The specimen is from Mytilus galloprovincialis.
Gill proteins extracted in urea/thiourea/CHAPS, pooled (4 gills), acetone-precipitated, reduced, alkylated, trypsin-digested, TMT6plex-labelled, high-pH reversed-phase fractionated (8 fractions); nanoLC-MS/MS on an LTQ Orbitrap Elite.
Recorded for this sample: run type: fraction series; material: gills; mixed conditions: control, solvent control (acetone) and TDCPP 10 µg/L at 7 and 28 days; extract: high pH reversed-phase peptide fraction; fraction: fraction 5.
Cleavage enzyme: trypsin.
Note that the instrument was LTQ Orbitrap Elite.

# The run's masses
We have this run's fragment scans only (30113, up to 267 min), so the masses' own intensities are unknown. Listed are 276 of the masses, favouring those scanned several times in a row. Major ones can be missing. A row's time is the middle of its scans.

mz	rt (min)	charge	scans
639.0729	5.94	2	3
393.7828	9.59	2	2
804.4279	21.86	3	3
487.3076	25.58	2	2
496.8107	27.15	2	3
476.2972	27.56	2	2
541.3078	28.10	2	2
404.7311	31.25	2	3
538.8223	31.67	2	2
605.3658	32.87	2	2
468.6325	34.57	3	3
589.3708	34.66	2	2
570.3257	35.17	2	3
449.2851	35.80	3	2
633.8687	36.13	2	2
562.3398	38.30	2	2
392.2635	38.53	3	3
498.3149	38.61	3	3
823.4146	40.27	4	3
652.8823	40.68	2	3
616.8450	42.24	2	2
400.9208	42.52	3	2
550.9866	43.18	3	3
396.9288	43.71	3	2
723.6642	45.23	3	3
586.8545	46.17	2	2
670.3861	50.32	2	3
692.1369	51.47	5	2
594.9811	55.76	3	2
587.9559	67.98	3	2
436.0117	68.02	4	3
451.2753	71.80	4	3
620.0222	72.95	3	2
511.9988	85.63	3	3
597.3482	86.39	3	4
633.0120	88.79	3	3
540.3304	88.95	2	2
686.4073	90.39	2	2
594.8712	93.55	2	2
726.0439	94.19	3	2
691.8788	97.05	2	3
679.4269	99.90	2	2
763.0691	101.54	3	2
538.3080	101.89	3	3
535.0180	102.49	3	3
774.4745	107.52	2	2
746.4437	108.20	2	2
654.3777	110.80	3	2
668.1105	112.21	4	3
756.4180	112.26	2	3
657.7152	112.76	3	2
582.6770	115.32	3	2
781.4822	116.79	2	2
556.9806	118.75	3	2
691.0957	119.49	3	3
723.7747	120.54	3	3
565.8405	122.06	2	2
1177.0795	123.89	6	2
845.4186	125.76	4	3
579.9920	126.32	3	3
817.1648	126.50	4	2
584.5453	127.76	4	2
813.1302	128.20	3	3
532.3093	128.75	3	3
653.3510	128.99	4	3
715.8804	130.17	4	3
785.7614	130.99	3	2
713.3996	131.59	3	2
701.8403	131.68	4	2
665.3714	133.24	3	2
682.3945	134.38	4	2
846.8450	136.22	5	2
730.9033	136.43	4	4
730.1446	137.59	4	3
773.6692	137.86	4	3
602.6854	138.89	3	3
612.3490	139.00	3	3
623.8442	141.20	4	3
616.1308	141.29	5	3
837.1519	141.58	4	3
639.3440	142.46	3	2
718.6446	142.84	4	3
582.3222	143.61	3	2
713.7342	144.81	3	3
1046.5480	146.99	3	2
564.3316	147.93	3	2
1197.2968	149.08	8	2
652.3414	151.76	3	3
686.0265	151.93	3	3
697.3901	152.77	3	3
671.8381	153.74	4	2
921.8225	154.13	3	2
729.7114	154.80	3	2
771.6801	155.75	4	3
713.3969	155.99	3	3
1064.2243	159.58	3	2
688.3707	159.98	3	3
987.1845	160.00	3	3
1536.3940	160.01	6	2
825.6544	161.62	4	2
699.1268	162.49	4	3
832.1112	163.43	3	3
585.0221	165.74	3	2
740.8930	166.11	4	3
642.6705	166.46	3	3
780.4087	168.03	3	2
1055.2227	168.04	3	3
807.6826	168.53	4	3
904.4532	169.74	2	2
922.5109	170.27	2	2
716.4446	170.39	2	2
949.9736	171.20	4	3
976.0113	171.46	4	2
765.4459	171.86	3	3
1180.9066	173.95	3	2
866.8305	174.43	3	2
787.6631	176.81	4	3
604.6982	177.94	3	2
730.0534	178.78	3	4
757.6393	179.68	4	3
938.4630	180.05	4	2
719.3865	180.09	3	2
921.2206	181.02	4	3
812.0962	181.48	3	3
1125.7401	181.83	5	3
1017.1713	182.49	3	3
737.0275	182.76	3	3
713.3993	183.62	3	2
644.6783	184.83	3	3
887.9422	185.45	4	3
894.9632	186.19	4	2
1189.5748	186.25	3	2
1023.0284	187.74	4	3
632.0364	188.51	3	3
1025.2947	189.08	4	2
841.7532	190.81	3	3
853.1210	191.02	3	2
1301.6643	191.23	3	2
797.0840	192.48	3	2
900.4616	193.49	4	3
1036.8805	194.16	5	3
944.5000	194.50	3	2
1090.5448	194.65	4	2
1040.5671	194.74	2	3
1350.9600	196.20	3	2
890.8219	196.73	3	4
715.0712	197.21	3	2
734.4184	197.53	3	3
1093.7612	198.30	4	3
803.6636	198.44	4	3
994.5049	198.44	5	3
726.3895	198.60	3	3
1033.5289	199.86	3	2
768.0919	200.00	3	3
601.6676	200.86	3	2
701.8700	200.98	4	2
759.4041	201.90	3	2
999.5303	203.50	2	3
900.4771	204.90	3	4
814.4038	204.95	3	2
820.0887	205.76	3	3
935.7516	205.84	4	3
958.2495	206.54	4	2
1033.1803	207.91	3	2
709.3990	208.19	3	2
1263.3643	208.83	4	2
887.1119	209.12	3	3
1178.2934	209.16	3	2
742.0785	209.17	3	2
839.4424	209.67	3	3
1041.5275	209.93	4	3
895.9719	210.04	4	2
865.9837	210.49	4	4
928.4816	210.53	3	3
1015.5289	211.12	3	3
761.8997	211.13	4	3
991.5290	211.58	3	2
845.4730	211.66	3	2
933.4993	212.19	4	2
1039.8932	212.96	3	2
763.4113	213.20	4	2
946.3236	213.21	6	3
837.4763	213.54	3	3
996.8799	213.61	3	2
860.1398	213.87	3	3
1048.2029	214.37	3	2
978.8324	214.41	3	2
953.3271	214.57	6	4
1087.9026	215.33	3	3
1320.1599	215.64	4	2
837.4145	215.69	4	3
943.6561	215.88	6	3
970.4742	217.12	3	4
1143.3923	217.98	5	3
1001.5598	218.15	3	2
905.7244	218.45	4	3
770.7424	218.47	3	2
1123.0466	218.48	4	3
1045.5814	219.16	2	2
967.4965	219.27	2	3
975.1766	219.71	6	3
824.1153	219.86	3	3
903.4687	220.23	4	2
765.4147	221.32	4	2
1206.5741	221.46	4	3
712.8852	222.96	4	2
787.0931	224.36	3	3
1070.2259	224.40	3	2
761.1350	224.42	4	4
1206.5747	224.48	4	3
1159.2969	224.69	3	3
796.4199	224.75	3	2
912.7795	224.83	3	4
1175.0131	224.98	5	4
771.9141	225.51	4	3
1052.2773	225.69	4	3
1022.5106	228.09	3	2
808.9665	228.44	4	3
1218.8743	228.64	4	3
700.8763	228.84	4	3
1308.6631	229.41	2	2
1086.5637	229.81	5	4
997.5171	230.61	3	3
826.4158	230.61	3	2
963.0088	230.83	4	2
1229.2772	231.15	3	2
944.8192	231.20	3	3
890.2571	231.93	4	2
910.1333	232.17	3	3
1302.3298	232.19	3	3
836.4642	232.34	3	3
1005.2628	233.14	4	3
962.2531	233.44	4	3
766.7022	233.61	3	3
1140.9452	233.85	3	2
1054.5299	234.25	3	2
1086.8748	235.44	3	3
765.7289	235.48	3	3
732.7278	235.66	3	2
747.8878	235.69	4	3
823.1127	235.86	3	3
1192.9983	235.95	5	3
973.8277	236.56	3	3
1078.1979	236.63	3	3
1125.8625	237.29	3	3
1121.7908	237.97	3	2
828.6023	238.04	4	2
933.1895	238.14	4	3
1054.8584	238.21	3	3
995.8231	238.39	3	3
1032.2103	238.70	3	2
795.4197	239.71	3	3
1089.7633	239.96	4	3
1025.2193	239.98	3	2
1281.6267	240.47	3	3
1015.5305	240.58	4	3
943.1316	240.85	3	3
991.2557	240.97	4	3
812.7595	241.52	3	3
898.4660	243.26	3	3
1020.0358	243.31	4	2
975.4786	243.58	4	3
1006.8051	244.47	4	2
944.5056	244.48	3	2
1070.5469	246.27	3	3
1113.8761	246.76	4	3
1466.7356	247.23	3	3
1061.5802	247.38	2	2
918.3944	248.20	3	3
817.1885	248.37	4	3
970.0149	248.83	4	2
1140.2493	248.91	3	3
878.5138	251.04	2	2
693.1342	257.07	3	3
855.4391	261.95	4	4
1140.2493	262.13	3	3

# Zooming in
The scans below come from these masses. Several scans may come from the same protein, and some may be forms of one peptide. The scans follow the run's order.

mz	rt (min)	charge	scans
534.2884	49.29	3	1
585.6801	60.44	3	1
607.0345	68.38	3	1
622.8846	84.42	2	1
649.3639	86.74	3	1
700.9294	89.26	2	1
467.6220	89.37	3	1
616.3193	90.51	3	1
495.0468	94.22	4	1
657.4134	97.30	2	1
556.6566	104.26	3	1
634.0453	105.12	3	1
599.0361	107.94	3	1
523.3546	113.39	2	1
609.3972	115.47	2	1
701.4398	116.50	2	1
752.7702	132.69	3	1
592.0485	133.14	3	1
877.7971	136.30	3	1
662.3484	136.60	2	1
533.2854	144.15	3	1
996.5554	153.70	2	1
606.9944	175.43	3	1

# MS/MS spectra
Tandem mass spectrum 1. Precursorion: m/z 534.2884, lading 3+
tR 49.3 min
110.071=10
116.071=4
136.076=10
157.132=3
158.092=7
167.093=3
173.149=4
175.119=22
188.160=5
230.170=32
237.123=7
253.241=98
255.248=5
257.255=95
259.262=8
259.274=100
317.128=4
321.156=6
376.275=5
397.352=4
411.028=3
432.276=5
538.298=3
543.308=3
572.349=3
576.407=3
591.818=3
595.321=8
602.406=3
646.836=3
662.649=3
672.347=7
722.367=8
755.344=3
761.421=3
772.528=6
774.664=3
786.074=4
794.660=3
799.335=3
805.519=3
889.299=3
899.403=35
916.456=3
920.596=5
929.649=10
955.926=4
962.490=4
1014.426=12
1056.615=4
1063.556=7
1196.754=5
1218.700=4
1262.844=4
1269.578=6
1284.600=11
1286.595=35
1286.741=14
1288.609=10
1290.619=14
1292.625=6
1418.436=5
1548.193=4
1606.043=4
Interpreted peaks: [(175.12, "y1"), (538.30, "y4"), (595.32, "y5"), (755.34, "y6"), (899.40, "y8"), (1014.43, "y9"), (1063.56, "b6"), (158.09, "y1-NH3"), (321.16, "y2-NH3"), (136.08, "immonium Y"), (230.17, "tag ion")]
Sequences that fit:
- [TMT6plex]-K[TMT6plex]DGSC[Carbamidomethyl]GVTYR | 99%
Protein: Calponin-homology (CH) domain-containing protein (MGAL_10B092334B, A0A8B6CDM1)

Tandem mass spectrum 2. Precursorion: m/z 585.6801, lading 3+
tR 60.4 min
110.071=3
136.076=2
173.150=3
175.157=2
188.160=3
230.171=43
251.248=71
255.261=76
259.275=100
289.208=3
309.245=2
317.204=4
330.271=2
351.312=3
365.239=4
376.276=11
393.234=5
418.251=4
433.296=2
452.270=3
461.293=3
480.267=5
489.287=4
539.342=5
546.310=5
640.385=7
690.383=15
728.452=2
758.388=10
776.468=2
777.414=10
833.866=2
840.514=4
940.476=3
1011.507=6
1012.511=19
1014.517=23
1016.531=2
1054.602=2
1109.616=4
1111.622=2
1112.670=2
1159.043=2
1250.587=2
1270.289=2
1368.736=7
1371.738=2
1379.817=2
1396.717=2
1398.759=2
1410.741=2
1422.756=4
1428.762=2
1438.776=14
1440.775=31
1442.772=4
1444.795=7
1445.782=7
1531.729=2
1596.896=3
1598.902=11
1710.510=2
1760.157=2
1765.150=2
Interpreted peaks: [(376.28, "y1"), (539.34, "y2"), (640.39, "y3"), (1112.67, "y5"), (317.20, "b1"), (418.25, "b2"), (489.29, "b3"), (546.31, "b4"), (758.39, "b6"), (690.38, "b9^2+"), (289.21, "a1"), (461.29, "a3"), (136.08, "immonium Y"), (230.17, "tag ion")]
Sequences that fit:
- [TMT6plex]-STAGPDK[TMT6plex]TYK[TMT6plex] | 90%
Protein: Uncharacterized protein (MGAL_10B077548, A0A8B6G9E9)

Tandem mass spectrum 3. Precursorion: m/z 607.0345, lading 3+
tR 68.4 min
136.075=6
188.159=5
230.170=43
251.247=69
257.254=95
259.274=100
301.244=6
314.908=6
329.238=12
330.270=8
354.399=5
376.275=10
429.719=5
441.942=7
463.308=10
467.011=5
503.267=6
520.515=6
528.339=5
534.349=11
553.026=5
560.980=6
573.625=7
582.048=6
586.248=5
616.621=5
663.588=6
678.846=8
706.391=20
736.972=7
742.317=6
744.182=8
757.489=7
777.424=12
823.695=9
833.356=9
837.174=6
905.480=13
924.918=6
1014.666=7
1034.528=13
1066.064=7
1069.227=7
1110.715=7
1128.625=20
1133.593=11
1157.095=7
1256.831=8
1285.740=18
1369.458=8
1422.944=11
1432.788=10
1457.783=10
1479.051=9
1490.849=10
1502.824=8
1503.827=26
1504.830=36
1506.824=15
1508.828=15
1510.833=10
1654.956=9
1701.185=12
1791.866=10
Interpreted peaks: [(376.28, "y1"), (463.31, "y2"), (534.35, "y3"), (706.39, "y5"), (777.42, "y6"), (905.48, "y8"), (1034.53, "y9"), (1133.59, "y10"), (1490.85, "y11"), (329.24, "b1"), (1285.74, "b9"), (301.24, "a1"), (230.17, "tag ion")]
Sequences that fit:
- [TMT6plex]-VK[TMT6plex]VEGAAGDASK[TMT6plex] | 99%
Protein: Calponin-homology (CH) domain-containing protein (MGAL_10B092334B, A0A8B6CDM1)

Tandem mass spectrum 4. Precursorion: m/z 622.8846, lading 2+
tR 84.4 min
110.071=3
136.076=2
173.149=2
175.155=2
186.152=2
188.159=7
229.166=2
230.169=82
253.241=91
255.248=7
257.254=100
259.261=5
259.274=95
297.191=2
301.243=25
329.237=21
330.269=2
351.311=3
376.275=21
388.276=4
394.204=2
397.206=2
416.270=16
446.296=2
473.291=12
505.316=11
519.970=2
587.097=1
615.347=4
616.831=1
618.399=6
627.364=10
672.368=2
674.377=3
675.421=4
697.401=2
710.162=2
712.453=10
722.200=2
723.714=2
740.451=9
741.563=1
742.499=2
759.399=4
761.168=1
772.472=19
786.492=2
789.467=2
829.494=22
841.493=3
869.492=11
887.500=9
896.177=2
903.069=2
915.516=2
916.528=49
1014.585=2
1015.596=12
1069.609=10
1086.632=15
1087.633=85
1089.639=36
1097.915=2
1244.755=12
Interpreted peaks: [(376.28, "y1"), (505.32, "y2"), (618.40, "y3"), (675.42, "y4"), (772.47, "y5"), (829.49, "y6"), (916.53, "y7"), (329.24, "b1"), (416.27, "b2"), (473.29, "b3"), (627.36, "b5"), (740.45, "b6"), (869.49, "b7"), (301.24, "a1"), (388.28, "a2"), (712.45, "a6"), (841.49, "a7"), (1244.76, "p"), (397.21, "int(PGLE)"), (230.17, "tag ion")]
Sequences that fit:
- [TMT6plex]-VSGPGLEK[TMT6plex] | 99%
Protein: Calponin-homology (CH) domain-containing protein (MGAL_10B092334B, A0A8B6CDM1)

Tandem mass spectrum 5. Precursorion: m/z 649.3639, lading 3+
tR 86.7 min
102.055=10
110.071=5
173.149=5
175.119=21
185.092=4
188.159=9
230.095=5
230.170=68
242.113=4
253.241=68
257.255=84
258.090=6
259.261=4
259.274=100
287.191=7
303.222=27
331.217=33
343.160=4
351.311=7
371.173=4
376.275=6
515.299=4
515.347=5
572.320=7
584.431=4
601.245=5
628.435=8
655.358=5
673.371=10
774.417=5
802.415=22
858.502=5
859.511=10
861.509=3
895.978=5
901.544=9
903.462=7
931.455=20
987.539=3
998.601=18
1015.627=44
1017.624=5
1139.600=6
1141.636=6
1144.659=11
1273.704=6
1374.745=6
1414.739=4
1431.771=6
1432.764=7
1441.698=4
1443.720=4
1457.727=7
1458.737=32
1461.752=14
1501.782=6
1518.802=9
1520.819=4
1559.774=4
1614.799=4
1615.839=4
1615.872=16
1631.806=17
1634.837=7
Interpreted peaks: [(175.12, "y1"), (1015.63, "y6"), (1144.66, "y7"), (1273.70, "y8"), (1374.75, "y9"), (1431.77, "y10"), (1518.80, "y11"), (1615.87, "y12"), (331.22, "b1"), (515.30, "b3"), (572.32, "b4"), (673.37, "b5"), (802.42, "b6"), (931.46, "b7"), (515.35, "y2-NH3"), (628.44, "y3-NH3"), (901.54, "y5-NH3"), (998.60, "y6-NH3"), (1414.74, "y10-NH3"), (1501.78, "y11-NH3"), (655.36, "b5-H2O"), (303.22, "a1"), (774.42, "a6"), (903.46, "a7"), (242.11, "int(PSG)"), (343.16, "int(PSGT)"), (371.17, "int(PC[Carbamidomethyl]L)"), (584.43, "int(LLK[TMT6plex])"), (601.25, "int(PSGTEE)"), (102.06, "immonium E"), (230.17, "tag ion"), (1432.76, "y10 iso1")]
Sequences that fit:
- [TMT6plex]-TPSGTEEPC[Carbamidomethyl]LLK[TMT6plex]R | 99%
Protein: Calponin-homology (CH) domain-containing protein (MGAL_10B092334B, A0A8B6CDM1)

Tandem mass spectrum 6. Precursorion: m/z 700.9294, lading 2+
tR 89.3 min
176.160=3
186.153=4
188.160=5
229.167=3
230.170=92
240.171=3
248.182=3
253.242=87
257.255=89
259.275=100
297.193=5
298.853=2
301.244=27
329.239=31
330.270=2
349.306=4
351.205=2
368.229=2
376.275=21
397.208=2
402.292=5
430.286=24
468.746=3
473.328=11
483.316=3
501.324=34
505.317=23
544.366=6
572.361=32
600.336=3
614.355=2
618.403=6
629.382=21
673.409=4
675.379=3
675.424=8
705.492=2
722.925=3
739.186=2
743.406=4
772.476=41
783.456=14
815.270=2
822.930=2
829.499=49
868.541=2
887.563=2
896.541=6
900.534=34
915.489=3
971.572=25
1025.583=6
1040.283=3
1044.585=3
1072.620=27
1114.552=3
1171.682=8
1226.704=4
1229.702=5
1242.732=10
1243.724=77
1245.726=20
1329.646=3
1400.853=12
Interpreted peaks: [(376.28, "y1"), (505.32, "y2"), (618.40, "y3"), (675.42, "y4"), (772.48, "y5"), (829.50, "y6"), (900.53, "y7"), (971.57, "y8"), (1072.62, "y9"), (329.24, "b1"), (430.29, "b2"), (501.32, "b3"), (572.36, "b4"), (629.38, "b5"), (783.46, "b7"), (896.54, "b8"), (1025.58, "b9"), (483.32, "b3-H2O"), (301.24, "a1"), (402.29, "a2"), (473.33, "a3"), (544.37, "a4"), (868.54, "a8"), (1400.85, "p"), (397.21, "int(PGIE)"), (230.17, "tag ion")]
Sequences that fit:
- [TMT6plex]-VTAAGPGIEK[TMT6plex] | 99%
Protein: Calponin-homology (CH) domain-containing protein (MGAL_10B092334B, A0A8B6CDM1)

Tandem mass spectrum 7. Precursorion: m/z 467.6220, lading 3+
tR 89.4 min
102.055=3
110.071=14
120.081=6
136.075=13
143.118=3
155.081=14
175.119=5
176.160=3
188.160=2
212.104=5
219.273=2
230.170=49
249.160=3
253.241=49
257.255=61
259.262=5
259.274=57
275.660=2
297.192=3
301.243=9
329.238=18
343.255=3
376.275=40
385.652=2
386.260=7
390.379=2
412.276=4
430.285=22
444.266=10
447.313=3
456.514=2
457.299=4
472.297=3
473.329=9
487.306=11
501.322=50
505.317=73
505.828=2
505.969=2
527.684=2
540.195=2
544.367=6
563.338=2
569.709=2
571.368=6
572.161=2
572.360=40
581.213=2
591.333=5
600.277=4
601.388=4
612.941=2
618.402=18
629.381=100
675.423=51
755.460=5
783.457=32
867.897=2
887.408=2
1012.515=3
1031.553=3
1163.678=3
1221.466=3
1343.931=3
Same neutral mass as scan 6, in a different charge state and at about the same time. Recurring here: that scan's b3, b4, b5, b7, y1, y2, y3 and y4.
Interpreted peaks: [(376.28, "y1"), (505.32, "y2"), (618.40, "y3"), (675.42, "y4"), (329.24, "b1"), (430.29, "b2"), (501.32, "b3"), (572.36, "b4"), (629.38, "b5"), (783.46, "b7"), (487.31, "y2-H2O"), (412.28, "b2-H2O"), (301.24, "a1"), (473.33, "a3"), (544.37, "a4"), (601.39, "a5"), (755.46, "a7"), (155.08, "int(GP)"), (212.10, "int(GPG)"), (102.06, "immonium E"), (230.17, "tag ion")]
Sequences that fit:
- [TMT6plex]-VTAAGPGIEK[TMT6plex] | 99%
Protein: Calponin-homology (CH) domain-containing protein (MGAL_10B092334B, A0A8B6CDM1)

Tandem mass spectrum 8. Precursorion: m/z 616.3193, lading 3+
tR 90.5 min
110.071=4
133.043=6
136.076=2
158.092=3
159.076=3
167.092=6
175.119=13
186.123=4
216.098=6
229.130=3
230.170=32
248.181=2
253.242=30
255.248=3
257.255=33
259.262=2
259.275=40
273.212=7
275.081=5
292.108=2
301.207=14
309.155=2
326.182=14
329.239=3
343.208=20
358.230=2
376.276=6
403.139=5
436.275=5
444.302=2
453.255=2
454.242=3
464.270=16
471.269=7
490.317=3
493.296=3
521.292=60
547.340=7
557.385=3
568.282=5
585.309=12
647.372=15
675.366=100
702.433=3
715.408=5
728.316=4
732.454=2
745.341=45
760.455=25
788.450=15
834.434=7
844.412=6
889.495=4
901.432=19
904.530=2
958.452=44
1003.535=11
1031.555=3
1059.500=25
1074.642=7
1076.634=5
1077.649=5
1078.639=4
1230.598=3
Interpreted peaks: [(175.12, "y1"), (343.21, "y3"), (471.27, "y4"), (585.31, "y5"), (745.34, "y6"), (844.41, "y7"), (901.43, "y8"), (958.45, "y9"), (1059.50, "y10"), (301.21, "b1"), (464.27, "b2"), (521.29, "b3"), (675.37, "b5"), (788.45, "b6"), (889.50, "b7"), (1003.54, "b9"), (158.09, "y1-NH3"), (229.13, "y2-NH3"), (326.18, "y3-NH3"), (453.26, "y4-H2O"), (454.24, "y4-NH3"), (568.28, "y5-NH3"), (728.32, "y6-NH3"), (273.21, "a1"), (436.28, "a2"), (493.30, "a3"), (647.37, "a5"), (760.46, "a6"), (159.08, "int(TG)"), (216.10, "int(TGG)"), (275.08, "int(C[Carbamidomethyl]N)"), (403.14, "int(C[Carbamidomethyl]NQ)"), (133.04, "immonium C(cam)"), (136.08, "immonium Y"), (230.17, "tag ion")]
Sequences that fit:
- [TMT6plex]-AYGPGLTGGVC[Carbamidomethyl]NQPAR | 99%
Protein: Calponin-homology (CH) domain-containing protein (MGAL_10B092334B, A0A8B6CDM1)

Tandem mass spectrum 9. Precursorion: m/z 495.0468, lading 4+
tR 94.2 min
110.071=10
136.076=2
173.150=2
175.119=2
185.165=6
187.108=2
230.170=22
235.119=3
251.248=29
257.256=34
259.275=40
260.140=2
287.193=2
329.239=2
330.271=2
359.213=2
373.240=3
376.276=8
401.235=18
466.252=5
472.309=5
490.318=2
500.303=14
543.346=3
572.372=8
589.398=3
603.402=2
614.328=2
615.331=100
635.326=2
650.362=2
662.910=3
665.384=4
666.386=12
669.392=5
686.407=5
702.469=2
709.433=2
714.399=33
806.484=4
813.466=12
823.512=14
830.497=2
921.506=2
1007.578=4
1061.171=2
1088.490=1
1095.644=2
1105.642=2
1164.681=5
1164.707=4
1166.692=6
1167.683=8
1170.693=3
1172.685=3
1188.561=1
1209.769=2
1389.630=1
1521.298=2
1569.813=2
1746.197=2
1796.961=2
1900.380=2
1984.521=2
Interpreted peaks: [(376.28, "y1"), (589.40, "y3"), (823.51, "y5"), (1164.71, "y8"), (287.19, "b1"), (401.24, "b2"), (500.30, "b3"), (615.33, "b4"), (714.40, "b5"), (813.47, "b6"), (572.37, "y3-NH3"), (709.43, "y4-NH3"), (806.48, "y5-NH3"), (921.51, "y6-NH3"), (373.24, "a2"), (472.31, "a3"), (686.41, "a5"), (235.12, "int(PH)"), (110.07, "immonium H"), (230.17, "tag ion")]
Sequences that fit:
- [TMT6plex]-GNVDVVILDPHGRK[TMT6plex] | 99%
Protein: Calponin-homology (CH) domain-containing protein (MGAL_10B092334B, A0A8B6CDM1)

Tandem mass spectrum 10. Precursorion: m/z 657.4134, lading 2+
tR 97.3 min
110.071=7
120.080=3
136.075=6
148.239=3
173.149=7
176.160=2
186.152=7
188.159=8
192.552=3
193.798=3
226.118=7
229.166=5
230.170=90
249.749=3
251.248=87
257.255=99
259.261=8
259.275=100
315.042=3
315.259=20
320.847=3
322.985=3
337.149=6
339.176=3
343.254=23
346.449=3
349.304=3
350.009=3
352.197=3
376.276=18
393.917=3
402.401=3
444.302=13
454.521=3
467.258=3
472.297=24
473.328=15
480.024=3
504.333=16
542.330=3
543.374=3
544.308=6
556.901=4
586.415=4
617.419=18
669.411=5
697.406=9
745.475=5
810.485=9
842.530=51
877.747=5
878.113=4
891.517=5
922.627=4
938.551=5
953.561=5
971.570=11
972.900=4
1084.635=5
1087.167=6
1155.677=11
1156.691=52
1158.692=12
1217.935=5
Interpreted peaks: [(376.28, "y1"), (504.33, "y2"), (617.42, "y3"), (745.48, "y4"), (842.53, "y5"), (971.57, "y6"), (343.25, "b1"), (472.30, "b2"), (697.41, "b4"), (810.49, "b5"), (938.55, "b6"), (953.56, "y6-H2O"), (315.26, "a1"), (444.30, "a2"), (669.41, "a4"), (467.26, "int(PQLQ)"), (230.17, "tag ion")]
Sequences that fit:
- [TMT6plex]-IEPQLQK[TMT6plex] | 99%
Protein: Methionine--tRNA ligase, cytoplasmic (MGAL_10B092259B, A0A8B6CXN7)

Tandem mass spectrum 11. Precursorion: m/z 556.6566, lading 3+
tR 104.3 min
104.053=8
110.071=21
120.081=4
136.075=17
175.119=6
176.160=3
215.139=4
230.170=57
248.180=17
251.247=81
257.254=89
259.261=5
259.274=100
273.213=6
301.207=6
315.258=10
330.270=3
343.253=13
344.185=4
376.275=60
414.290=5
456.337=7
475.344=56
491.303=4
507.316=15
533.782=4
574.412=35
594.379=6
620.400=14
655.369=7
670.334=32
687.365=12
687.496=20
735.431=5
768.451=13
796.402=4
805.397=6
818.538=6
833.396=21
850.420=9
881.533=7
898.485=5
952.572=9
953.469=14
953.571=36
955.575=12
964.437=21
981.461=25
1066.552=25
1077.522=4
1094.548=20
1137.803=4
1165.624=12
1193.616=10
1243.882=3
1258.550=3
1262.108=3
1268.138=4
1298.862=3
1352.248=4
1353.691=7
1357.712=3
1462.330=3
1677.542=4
Interpreted peaks: [(376.28, "y1"), (475.34, "y2"), (574.41, "y3"), (687.50, "y4"), (818.54, "y5"), (491.30, "y6^2+"), (687.37, "b4"), (344.19, "b4^2+"), (850.42, "b5"), (981.46, "b6"), (1094.55, "b7"), (1193.62, "b8"), (670.33, "b4-NH3"), (833.40, "b5-NH3"), (964.44, "b6-NH3"), (1077.52, "b7-NH3"), (953.47, "a6"), (1066.55, "a7"), (1165.62, "a8"), (104.05, "immonium M"), (136.08, "immonium Y"), (230.17, "tag ion")]
Sequences that fit:
- [TMT6plex]-ERGDYMLVVK[TMT6plex] | 95%
Protein: Calponin-homology (CH) domain-containing protein (MGAL_10B092334B, A0A8B6CDM1)

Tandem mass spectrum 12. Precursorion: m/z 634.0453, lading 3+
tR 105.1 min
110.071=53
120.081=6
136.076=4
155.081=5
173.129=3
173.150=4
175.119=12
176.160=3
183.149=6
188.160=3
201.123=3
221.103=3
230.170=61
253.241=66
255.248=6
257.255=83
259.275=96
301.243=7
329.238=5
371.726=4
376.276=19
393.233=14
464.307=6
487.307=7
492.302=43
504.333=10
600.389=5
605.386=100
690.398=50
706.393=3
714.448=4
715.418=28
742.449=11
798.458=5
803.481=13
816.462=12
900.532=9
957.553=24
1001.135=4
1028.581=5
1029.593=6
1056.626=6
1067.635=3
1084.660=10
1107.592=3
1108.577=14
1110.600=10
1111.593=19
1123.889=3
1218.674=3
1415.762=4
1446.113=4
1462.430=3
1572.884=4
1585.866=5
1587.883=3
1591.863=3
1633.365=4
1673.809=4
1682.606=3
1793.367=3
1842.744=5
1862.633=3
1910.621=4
Interpreted peaks: [(175.12, "y1"), (1084.66, "y7"), (329.24, "b1"), (487.31, "b3"), (600.39, "b4"), (715.42, "b5"), (816.46, "b6"), (1067.64, "y7-NH3"), (798.46, "b6-H2O"), (301.24, "a1"), (230.17, "tag ion")]
Sequences that fit:
- [TMT6plex]-VTGLDTPIK[TMT6plex]VNER | 75%
- another sequence or form | 25%
Protein: Calponin-homology (CH) domain-containing protein (MGAL_10B092334B, A0A8B6CDM1), if the peptide is right

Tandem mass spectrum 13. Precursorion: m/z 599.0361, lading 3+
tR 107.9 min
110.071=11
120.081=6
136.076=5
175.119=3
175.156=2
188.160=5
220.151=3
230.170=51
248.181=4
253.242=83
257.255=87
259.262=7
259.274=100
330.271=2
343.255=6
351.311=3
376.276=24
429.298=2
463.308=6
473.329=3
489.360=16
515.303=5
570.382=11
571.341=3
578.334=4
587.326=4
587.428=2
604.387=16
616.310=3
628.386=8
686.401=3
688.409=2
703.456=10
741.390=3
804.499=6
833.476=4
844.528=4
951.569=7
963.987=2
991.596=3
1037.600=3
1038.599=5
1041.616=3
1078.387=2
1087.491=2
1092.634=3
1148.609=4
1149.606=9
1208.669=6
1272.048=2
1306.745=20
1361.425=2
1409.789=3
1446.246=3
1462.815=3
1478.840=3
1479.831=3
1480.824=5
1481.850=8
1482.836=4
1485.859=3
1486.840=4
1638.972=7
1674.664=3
Interpreted peaks: [(376.28, "y1"), (489.36, "y2"), (604.39, "y3"), (703.46, "y4"), (804.50, "y5"), (951.57, "y6"), (1208.67, "y8"), (587.43, "b1"), (844.53, "b3"), (991.60, "b4"), (1092.63, "b5"), (1306.75, "b7"), (120.08, "immonium F"), (230.17, "tag ion")]
Sequences that fit:
- [TMT6plex]-K[TMT6plex]QEFTVDIK[TMT6plex] | 99%
Protein: Calponin-homology (CH) domain-containing protein (MGAL_10B092334B, A0A8B6CDM1)

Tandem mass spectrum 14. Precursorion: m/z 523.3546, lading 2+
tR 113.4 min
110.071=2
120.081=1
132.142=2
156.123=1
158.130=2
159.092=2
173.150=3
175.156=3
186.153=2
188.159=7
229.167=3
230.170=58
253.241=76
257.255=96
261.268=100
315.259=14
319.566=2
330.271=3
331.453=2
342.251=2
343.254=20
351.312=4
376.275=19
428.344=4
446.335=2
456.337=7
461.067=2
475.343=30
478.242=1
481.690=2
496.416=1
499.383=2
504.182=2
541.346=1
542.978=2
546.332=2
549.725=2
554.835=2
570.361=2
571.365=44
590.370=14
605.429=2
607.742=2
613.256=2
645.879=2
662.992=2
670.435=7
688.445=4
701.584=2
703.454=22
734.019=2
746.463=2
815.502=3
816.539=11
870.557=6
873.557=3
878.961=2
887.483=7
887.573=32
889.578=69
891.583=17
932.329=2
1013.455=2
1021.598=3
Interpreted peaks: -
Sequences that fit: none found

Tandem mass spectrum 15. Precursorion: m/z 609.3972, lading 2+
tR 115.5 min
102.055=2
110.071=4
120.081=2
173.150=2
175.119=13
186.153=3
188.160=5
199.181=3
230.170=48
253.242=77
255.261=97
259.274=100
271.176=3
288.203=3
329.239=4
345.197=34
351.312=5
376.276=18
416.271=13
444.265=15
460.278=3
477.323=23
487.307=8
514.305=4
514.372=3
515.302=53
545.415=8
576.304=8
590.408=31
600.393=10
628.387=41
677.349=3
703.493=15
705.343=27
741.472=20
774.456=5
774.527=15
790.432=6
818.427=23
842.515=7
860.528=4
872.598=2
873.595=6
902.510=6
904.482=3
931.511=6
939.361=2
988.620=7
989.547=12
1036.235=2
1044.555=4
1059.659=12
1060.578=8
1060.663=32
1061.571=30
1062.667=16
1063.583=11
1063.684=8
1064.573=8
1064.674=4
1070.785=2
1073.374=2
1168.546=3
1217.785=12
Interpreted peaks: [(376.28, "y1"), (477.32, "y2"), (590.41, "y3"), (703.49, "y4"), (774.53, "y5"), (873.60, "y6"), (345.20, "b1"), (444.27, "b2"), (515.30, "b3"), (628.39, "b4"), (741.47, "b5"), (842.52, "b6"), (416.27, "a2"), (487.31, "a3"), (600.39, "p-H2O^2+"), (1217.79, "p"), (230.17, "tag ion")]
Sequences that fit:
- [TMT6plex]-DVAILTK[TMT6plex] | 99%
Protein: Calponin-homology (CH) domain-containing protein (MGAL_10B092334B, A0A8B6CDM1)
Looks chimeric with: [TMT6plex]-SQMELIIR, charge 2, m/z 609.86; its peaks: y1 175.12, y2 288.20, y4 514.37, b3 576.30, b4 705.34, y6 774.46, b5 818.43, y7 902.51, b6 931.51

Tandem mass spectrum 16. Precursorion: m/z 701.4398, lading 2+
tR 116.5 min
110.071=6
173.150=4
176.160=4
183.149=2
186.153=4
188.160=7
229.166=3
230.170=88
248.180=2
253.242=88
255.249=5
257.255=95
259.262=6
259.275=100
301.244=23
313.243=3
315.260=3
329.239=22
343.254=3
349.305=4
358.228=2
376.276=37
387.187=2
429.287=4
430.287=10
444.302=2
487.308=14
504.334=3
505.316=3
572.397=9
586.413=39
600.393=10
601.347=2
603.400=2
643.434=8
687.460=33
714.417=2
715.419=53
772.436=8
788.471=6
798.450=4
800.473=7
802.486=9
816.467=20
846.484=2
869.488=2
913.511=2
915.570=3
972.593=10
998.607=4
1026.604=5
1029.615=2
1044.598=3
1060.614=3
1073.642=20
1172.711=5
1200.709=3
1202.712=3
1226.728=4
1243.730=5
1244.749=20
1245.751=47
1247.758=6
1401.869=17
Interpreted peaks: [(376.28, "y1"), (586.41, "y3"), (687.46, "y4"), (802.49, "y5"), (915.57, "y6"), (972.59, "y7"), (1073.64, "y8"), (329.24, "b1"), (430.29, "b2"), (487.31, "b3"), (600.39, "b4"), (715.42, "b5"), (816.47, "b6"), (913.51, "b7"), (1026.60, "b8"), (798.45, "b6-H2O"), (301.24, "a1"), (572.40, "a4"), (788.47, "a6"), (998.61, "a8"), (1401.87, "p"), (387.19, "int(TGLD)"), (230.17, "tag ion")]
Sequences that fit:
- [TMT6plex]-VTGLDTPIK[TMT6plex] | 99%
Protein: Calponin-homology (CH) domain-containing protein (MGAL_10B092334B, A0A8B6CDM1)

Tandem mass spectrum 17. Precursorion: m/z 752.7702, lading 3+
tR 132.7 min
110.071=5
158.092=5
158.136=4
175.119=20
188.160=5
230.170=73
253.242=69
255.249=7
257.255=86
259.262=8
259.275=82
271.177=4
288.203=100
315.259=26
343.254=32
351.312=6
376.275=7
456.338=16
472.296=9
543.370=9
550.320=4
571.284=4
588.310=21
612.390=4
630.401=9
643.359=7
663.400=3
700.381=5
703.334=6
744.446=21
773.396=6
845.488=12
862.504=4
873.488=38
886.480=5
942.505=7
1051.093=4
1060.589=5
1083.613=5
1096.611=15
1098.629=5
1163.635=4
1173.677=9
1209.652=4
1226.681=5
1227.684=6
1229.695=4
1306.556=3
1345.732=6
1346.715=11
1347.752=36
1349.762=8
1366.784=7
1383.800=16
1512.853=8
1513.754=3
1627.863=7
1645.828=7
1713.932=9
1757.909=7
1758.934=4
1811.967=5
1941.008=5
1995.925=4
Interpreted peaks: [(175.12, "y1"), (288.20, "y2"), (588.31, "y5"), (703.33, "y6"), (1060.59, "y7"), (1173.68, "y8"), (1512.85, "y11"), (1713.93, "y13"), (343.25, "b1"), (456.34, "b2"), (543.37, "b3"), (630.40, "b4"), (744.45, "b5"), (873.49, "b6"), (158.09, "y1-NH3"), (271.18, "y2-NH3"), (571.28, "y5-NH3"), (1366.78, "y10-NH3"), (612.39, "b4-H2O"), (315.26, "a1"), (845.49, "a6"), (230.17, "tag ion")]
Sequences that fit:
- [TMT6plex]-ILSSNEPLLK[TMT6plex]DNADLR | 99%
Protein: Fumarylacetoacetase (MGAL_10B012253, A0A8B6HBA9)

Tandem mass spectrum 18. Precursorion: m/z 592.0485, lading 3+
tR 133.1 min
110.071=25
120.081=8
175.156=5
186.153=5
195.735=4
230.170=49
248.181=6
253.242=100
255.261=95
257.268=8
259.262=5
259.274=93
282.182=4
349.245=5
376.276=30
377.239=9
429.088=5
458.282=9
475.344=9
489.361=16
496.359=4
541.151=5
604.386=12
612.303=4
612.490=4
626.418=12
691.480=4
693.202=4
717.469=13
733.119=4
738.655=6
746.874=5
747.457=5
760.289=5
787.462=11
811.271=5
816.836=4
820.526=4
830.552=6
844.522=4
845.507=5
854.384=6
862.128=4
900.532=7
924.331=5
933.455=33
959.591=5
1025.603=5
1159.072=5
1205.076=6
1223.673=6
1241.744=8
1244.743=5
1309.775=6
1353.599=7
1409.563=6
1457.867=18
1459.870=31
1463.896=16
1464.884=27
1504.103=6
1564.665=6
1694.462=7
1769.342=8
Interpreted peaks: [(376.28, "y1"), (475.34, "y2"), (604.39, "y3"), (717.47, "y4"), (830.55, "y5"), (959.59, "y6"), (458.28, "b2"), (230.17, "tag ion")]
Sequences that fit:
- [TMT6plex]-IDK[TMT6plex]ELLEVK[TMT6plex] | 90%
Protein: Cilia- and flagella-associated protein 58 central coiled coil domain-containing protein (MGAL_10B020598, A0A8B6DMR2)

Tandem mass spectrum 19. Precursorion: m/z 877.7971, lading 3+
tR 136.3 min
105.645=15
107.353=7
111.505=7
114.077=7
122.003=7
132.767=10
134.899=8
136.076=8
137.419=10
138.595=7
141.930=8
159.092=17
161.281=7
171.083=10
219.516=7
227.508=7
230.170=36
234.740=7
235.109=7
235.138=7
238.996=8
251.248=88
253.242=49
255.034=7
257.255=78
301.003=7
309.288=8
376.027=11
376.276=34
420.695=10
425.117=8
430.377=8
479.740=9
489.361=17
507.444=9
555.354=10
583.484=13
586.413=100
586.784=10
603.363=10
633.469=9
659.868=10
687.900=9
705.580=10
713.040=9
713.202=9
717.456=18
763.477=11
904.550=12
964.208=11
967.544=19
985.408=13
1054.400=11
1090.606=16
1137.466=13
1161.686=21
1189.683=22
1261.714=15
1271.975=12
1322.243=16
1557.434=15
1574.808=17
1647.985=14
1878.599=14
Interpreted peaks: [(376.28, "y1"), (489.36, "y2"), (586.41, "y3"), (717.46, "y4"), (967.54, "y6"), (904.55, "b4"), (1090.61, "b6"), (1189.68, "b7"), (1161.69, "a7"), (136.08, "immonium Y"), (159.09, "immonium W"), (230.17, "tag ion")]
Sequences that fit:
- [TMT6plex]-SK[TMT6plex]TEEGVWEC[Carbamidomethyl]SYMPIK[TMT6plex] | 99%
Protein: Calponin-homology (CH) domain-containing protein (MGAL_10B092334B, A0A8B6CDM1)

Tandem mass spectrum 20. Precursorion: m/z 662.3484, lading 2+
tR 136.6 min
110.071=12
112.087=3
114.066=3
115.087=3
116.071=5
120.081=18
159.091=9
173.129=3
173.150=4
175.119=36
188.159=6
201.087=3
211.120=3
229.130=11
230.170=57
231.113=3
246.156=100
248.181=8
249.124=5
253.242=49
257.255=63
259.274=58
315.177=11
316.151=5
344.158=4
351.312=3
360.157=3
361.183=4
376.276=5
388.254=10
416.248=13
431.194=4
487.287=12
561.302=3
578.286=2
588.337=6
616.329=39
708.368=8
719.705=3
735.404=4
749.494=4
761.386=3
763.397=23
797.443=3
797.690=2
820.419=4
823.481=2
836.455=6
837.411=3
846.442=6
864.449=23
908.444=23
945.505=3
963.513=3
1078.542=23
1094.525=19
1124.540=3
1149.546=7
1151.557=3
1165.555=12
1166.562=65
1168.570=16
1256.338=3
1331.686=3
Interpreted peaks: [(175.12, "y1"), (246.16, "y2"), (361.18, "y3"), (561.30, "y5"), (708.37, "y6"), (837.41, "y7"), (908.44, "y8"), (416.25, "b1"), (487.29, "b2"), (616.33, "b3"), (763.40, "b4"), (864.45, "b5"), (963.51, "b6"), (1078.54, "b7"), (229.13, "y2-NH3"), (344.16, "y3-NH3"), (846.44, "b5-H2O"), (945.51, "b6-H2O"), (388.25, "a1"), (588.34, "a3"), (735.40, "a4"), (836.46, "a5"), (201.09, "int(AE)"), (231.11, "int(FT-H2O)"), (249.12, "int(FT)"), (316.15, "int(TVD)"), (112.09, "immonium R-NH3"), (120.08, "immonium F"), (159.09, "immonium W"), (230.17, "tag ion")]
Sequences that fit:
- [TMT6plex]-WAEFTVDAR | 99%
Protein: Calponin-homology (CH) domain-containing protein (MGAL_10B092334B, A0A8B6CDM1)

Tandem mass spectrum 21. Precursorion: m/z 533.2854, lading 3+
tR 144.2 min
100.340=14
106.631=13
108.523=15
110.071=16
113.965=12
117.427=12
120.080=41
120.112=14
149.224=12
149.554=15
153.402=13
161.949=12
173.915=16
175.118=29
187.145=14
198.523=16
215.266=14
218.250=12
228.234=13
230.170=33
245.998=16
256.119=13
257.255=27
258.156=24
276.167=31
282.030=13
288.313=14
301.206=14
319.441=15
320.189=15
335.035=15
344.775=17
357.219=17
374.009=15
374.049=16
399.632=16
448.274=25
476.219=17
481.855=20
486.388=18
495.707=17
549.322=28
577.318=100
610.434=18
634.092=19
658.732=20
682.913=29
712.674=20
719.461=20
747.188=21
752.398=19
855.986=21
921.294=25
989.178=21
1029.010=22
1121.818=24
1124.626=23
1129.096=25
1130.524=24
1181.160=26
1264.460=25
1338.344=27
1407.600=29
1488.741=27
Interpreted peaks: [(175.12, "y1"), (276.17, "y2"), (752.40, "y6"), (301.21, "b1"), (448.27, "b2"), (577.32, "b3"), (258.16, "y2-H2O"), (549.32, "a3"), (120.08, "immonium F"), (230.17, "tag ion")]
Sequences that fit:
- [TMT6plex]-AFEPATFTIDTR | 98%
Protein: Calponin-homology (CH) domain-containing protein (MGAL_10B092334B, A0A8B6CDM1)

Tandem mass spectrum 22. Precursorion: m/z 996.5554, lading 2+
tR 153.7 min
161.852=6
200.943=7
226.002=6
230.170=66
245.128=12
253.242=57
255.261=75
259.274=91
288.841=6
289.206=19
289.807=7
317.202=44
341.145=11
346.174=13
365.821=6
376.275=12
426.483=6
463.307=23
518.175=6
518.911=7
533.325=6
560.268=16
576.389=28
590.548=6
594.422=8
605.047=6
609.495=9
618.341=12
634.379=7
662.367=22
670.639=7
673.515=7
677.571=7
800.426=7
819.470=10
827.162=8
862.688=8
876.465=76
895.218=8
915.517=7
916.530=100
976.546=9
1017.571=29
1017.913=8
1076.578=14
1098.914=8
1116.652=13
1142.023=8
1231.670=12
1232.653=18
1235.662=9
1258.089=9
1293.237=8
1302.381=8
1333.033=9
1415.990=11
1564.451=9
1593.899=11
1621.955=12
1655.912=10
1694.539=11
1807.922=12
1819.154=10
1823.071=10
Interpreted peaks: [(376.28, "y1"), (463.31, "y2"), (576.39, "y3"), (819.47, "y6"), (916.53, "y7"), (1017.57, "y8"), (1116.65, "y9"), (1231.67, "y10"), (317.20, "b1"), (662.37, "b4"), (876.47, "b6"), (1076.58, "b8"), (289.21, "a1"), (533.33, "a3"), (634.38, "a4"), (341.15, "int(PGAD)"), (346.17, "int(PFT)"), (560.27, "int(PFTVD)"), (230.17, "tag ion")]
Sequences that fit:
- [TMT6plex]-SPFTVDVTPGADLSK[TMT6plex] | 99%
Protein: Calponin-homology (CH) domain-containing protein (MGAL_10B092334B, A0A8B6CDM1)

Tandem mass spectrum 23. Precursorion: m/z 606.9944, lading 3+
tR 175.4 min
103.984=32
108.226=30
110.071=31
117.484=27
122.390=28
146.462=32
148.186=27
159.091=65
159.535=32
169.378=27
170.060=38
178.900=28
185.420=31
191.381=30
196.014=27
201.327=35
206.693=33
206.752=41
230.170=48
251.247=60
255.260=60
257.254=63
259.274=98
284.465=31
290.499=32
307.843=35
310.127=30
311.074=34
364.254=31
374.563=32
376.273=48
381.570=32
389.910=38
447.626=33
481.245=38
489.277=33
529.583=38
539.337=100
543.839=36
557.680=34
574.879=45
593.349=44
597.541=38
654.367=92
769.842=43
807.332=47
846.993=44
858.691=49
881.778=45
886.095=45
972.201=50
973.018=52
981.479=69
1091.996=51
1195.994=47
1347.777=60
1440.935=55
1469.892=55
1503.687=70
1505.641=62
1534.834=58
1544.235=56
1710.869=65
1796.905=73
Interpreted peaks: [(376.27, "y1"), (539.34, "y2"), (654.37, "y3"), (593.35, "b3"), (981.48, "b6"), (159.09, "immonium W"), (230.17, "tag ion")]
Sequences that fit:
- [TMT6plex]-LYSWSDALDYK[TMT6plex] | 90%
Protein: Uncharacterized protein (MGAL_10B068679, A0A8B6CG35)

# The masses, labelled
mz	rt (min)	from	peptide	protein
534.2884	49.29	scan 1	[TMT6plex]-K[TMT6plex]DGSC[Carbamidomethyl]GVTYR	Calponin-homology (CH) domain-containing protein (A0A8B6CDM1)
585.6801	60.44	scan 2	[TMT6plex]-STAGPDK[TMT6plex]TYK[TMT6plex]	Uncharacterized protein (A0A8B6G9E9)
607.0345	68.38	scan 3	[TMT6plex]-VK[TMT6plex]VEGAAGDASK[TMT6plex]	Calponin-homology (CH) domain-containing protein (A0A8B6CDM1)
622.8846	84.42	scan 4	[TMT6plex]-VSGPGLEK[TMT6plex]	Calponin-homology (CH) domain-containing protein (A0A8B6CDM1)
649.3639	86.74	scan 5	[TMT6plex]-TPSGTEEPC[Carbamidomethyl]LLK[TMT6plex]R	Calponin-homology (CH) domain-containing protein (A0A8B6CDM1)
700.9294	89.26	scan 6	[TMT6plex]-VTAAGPGIEK[TMT6plex]	Calponin-homology (CH) domain-containing protein (A0A8B6CDM1)
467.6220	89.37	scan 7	[TMT6plex]-VTAAGPGIEK[TMT6plex]	Calponin-homology (CH) domain-containing protein (A0A8B6CDM1)
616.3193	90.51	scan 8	[TMT6plex]-AYGPGLTGGVC[Carbamidomethyl]NQPAR	Calponin-homology (CH) domain-containing protein (A0A8B6CDM1)
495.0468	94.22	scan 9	[TMT6plex]-GNVDVVILDPHGRK[TMT6plex]	Calponin-homology (CH) domain-containing protein (A0A8B6CDM1)
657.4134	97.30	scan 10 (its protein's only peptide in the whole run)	[TMT6plex]-IEPQLQK[TMT6plex]	Methionine--tRNA ligase, cytoplasmic (A0A8B6CXN7) (rests on one peptide)
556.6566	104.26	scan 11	[TMT6plex]-ERGDYMLVVK[TMT6plex]	Calponin-homology (CH) domain-containing protein (A0A8B6CDM1)
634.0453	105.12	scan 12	[TMT6plex]-VTGLDTPIK[TMT6plex]VNER (uncertain)	Calponin-homology (CH) domain-containing protein (A0A8B6CDM1), if the peptide is right
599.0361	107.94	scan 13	[TMT6plex]-K[TMT6plex]QEFTVDIK[TMT6plex]	Calponin-homology (CH) domain-containing protein (A0A8B6CDM1)
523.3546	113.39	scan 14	unknown	-
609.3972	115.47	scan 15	[TMT6plex]-DVAILTK[TMT6plex]	Calponin-homology (CH) domain-containing protein (A0A8B6CDM1)
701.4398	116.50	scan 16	[TMT6plex]-VTGLDTPIK[TMT6plex]	Calponin-homology (CH) domain-containing protein (A0A8B6CDM1)
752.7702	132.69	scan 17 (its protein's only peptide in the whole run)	[TMT6plex]-ILSSNEPLLK[TMT6plex]DNADLR	Fumarylacetoacetase (A0A8B6HBA9) (rests on one peptide)
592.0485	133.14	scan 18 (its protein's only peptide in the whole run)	[TMT6plex]-IDK[TMT6plex]ELLEVK[TMT6plex]	Cilia- and flagella-associated protein 58 central coiled coil domain-containing protein (A0A8B6DMR2) (rests on one peptide)
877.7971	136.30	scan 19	[TMT6plex]-SK[TMT6plex]TEEGVWEC[Carbamidomethyl]SYMPIK[TMT6plex]	Calponin-homology (CH) domain-containing protein (A0A8B6CDM1)
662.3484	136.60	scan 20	[TMT6plex]-WAEFTVDAR	Calponin-homology (CH) domain-containing protein (A0A8B6CDM1)
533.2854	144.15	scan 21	[TMT6plex]-AFEPATFTIDTR	Calponin-homology (CH) domain-containing protein (A0A8B6CDM1)
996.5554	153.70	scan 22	[TMT6plex]-SPFTVDVTPGADLSK[TMT6plex]	Calponin-homology (CH) domain-containing protein (A0A8B6CDM1)
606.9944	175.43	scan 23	[TMT6plex]-LYSWSDALDYK[TMT6plex]	Uncharacterized protein (A0A8B6CG35)

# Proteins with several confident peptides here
- Scans 1, 3, 4, 5, 6, 7, 8, 9, 11, 13, 15, 16, 19, 20, 21 and 22: 15 peptides of Calponin-homology (CH) domain-containing protein (MGAL_10B092334B, A0A8B6CDM1). These scans cover residues 222-243, 264-277, 388-403, 437-452, 547-555, 820-828, 1088-1102, 1214-1220, 1304-1315, 1504-1512, 2100-2112, 2163-2170, 2374-2383 and 2705-2714 of its 2730 residues. Scan 12 may belong here too.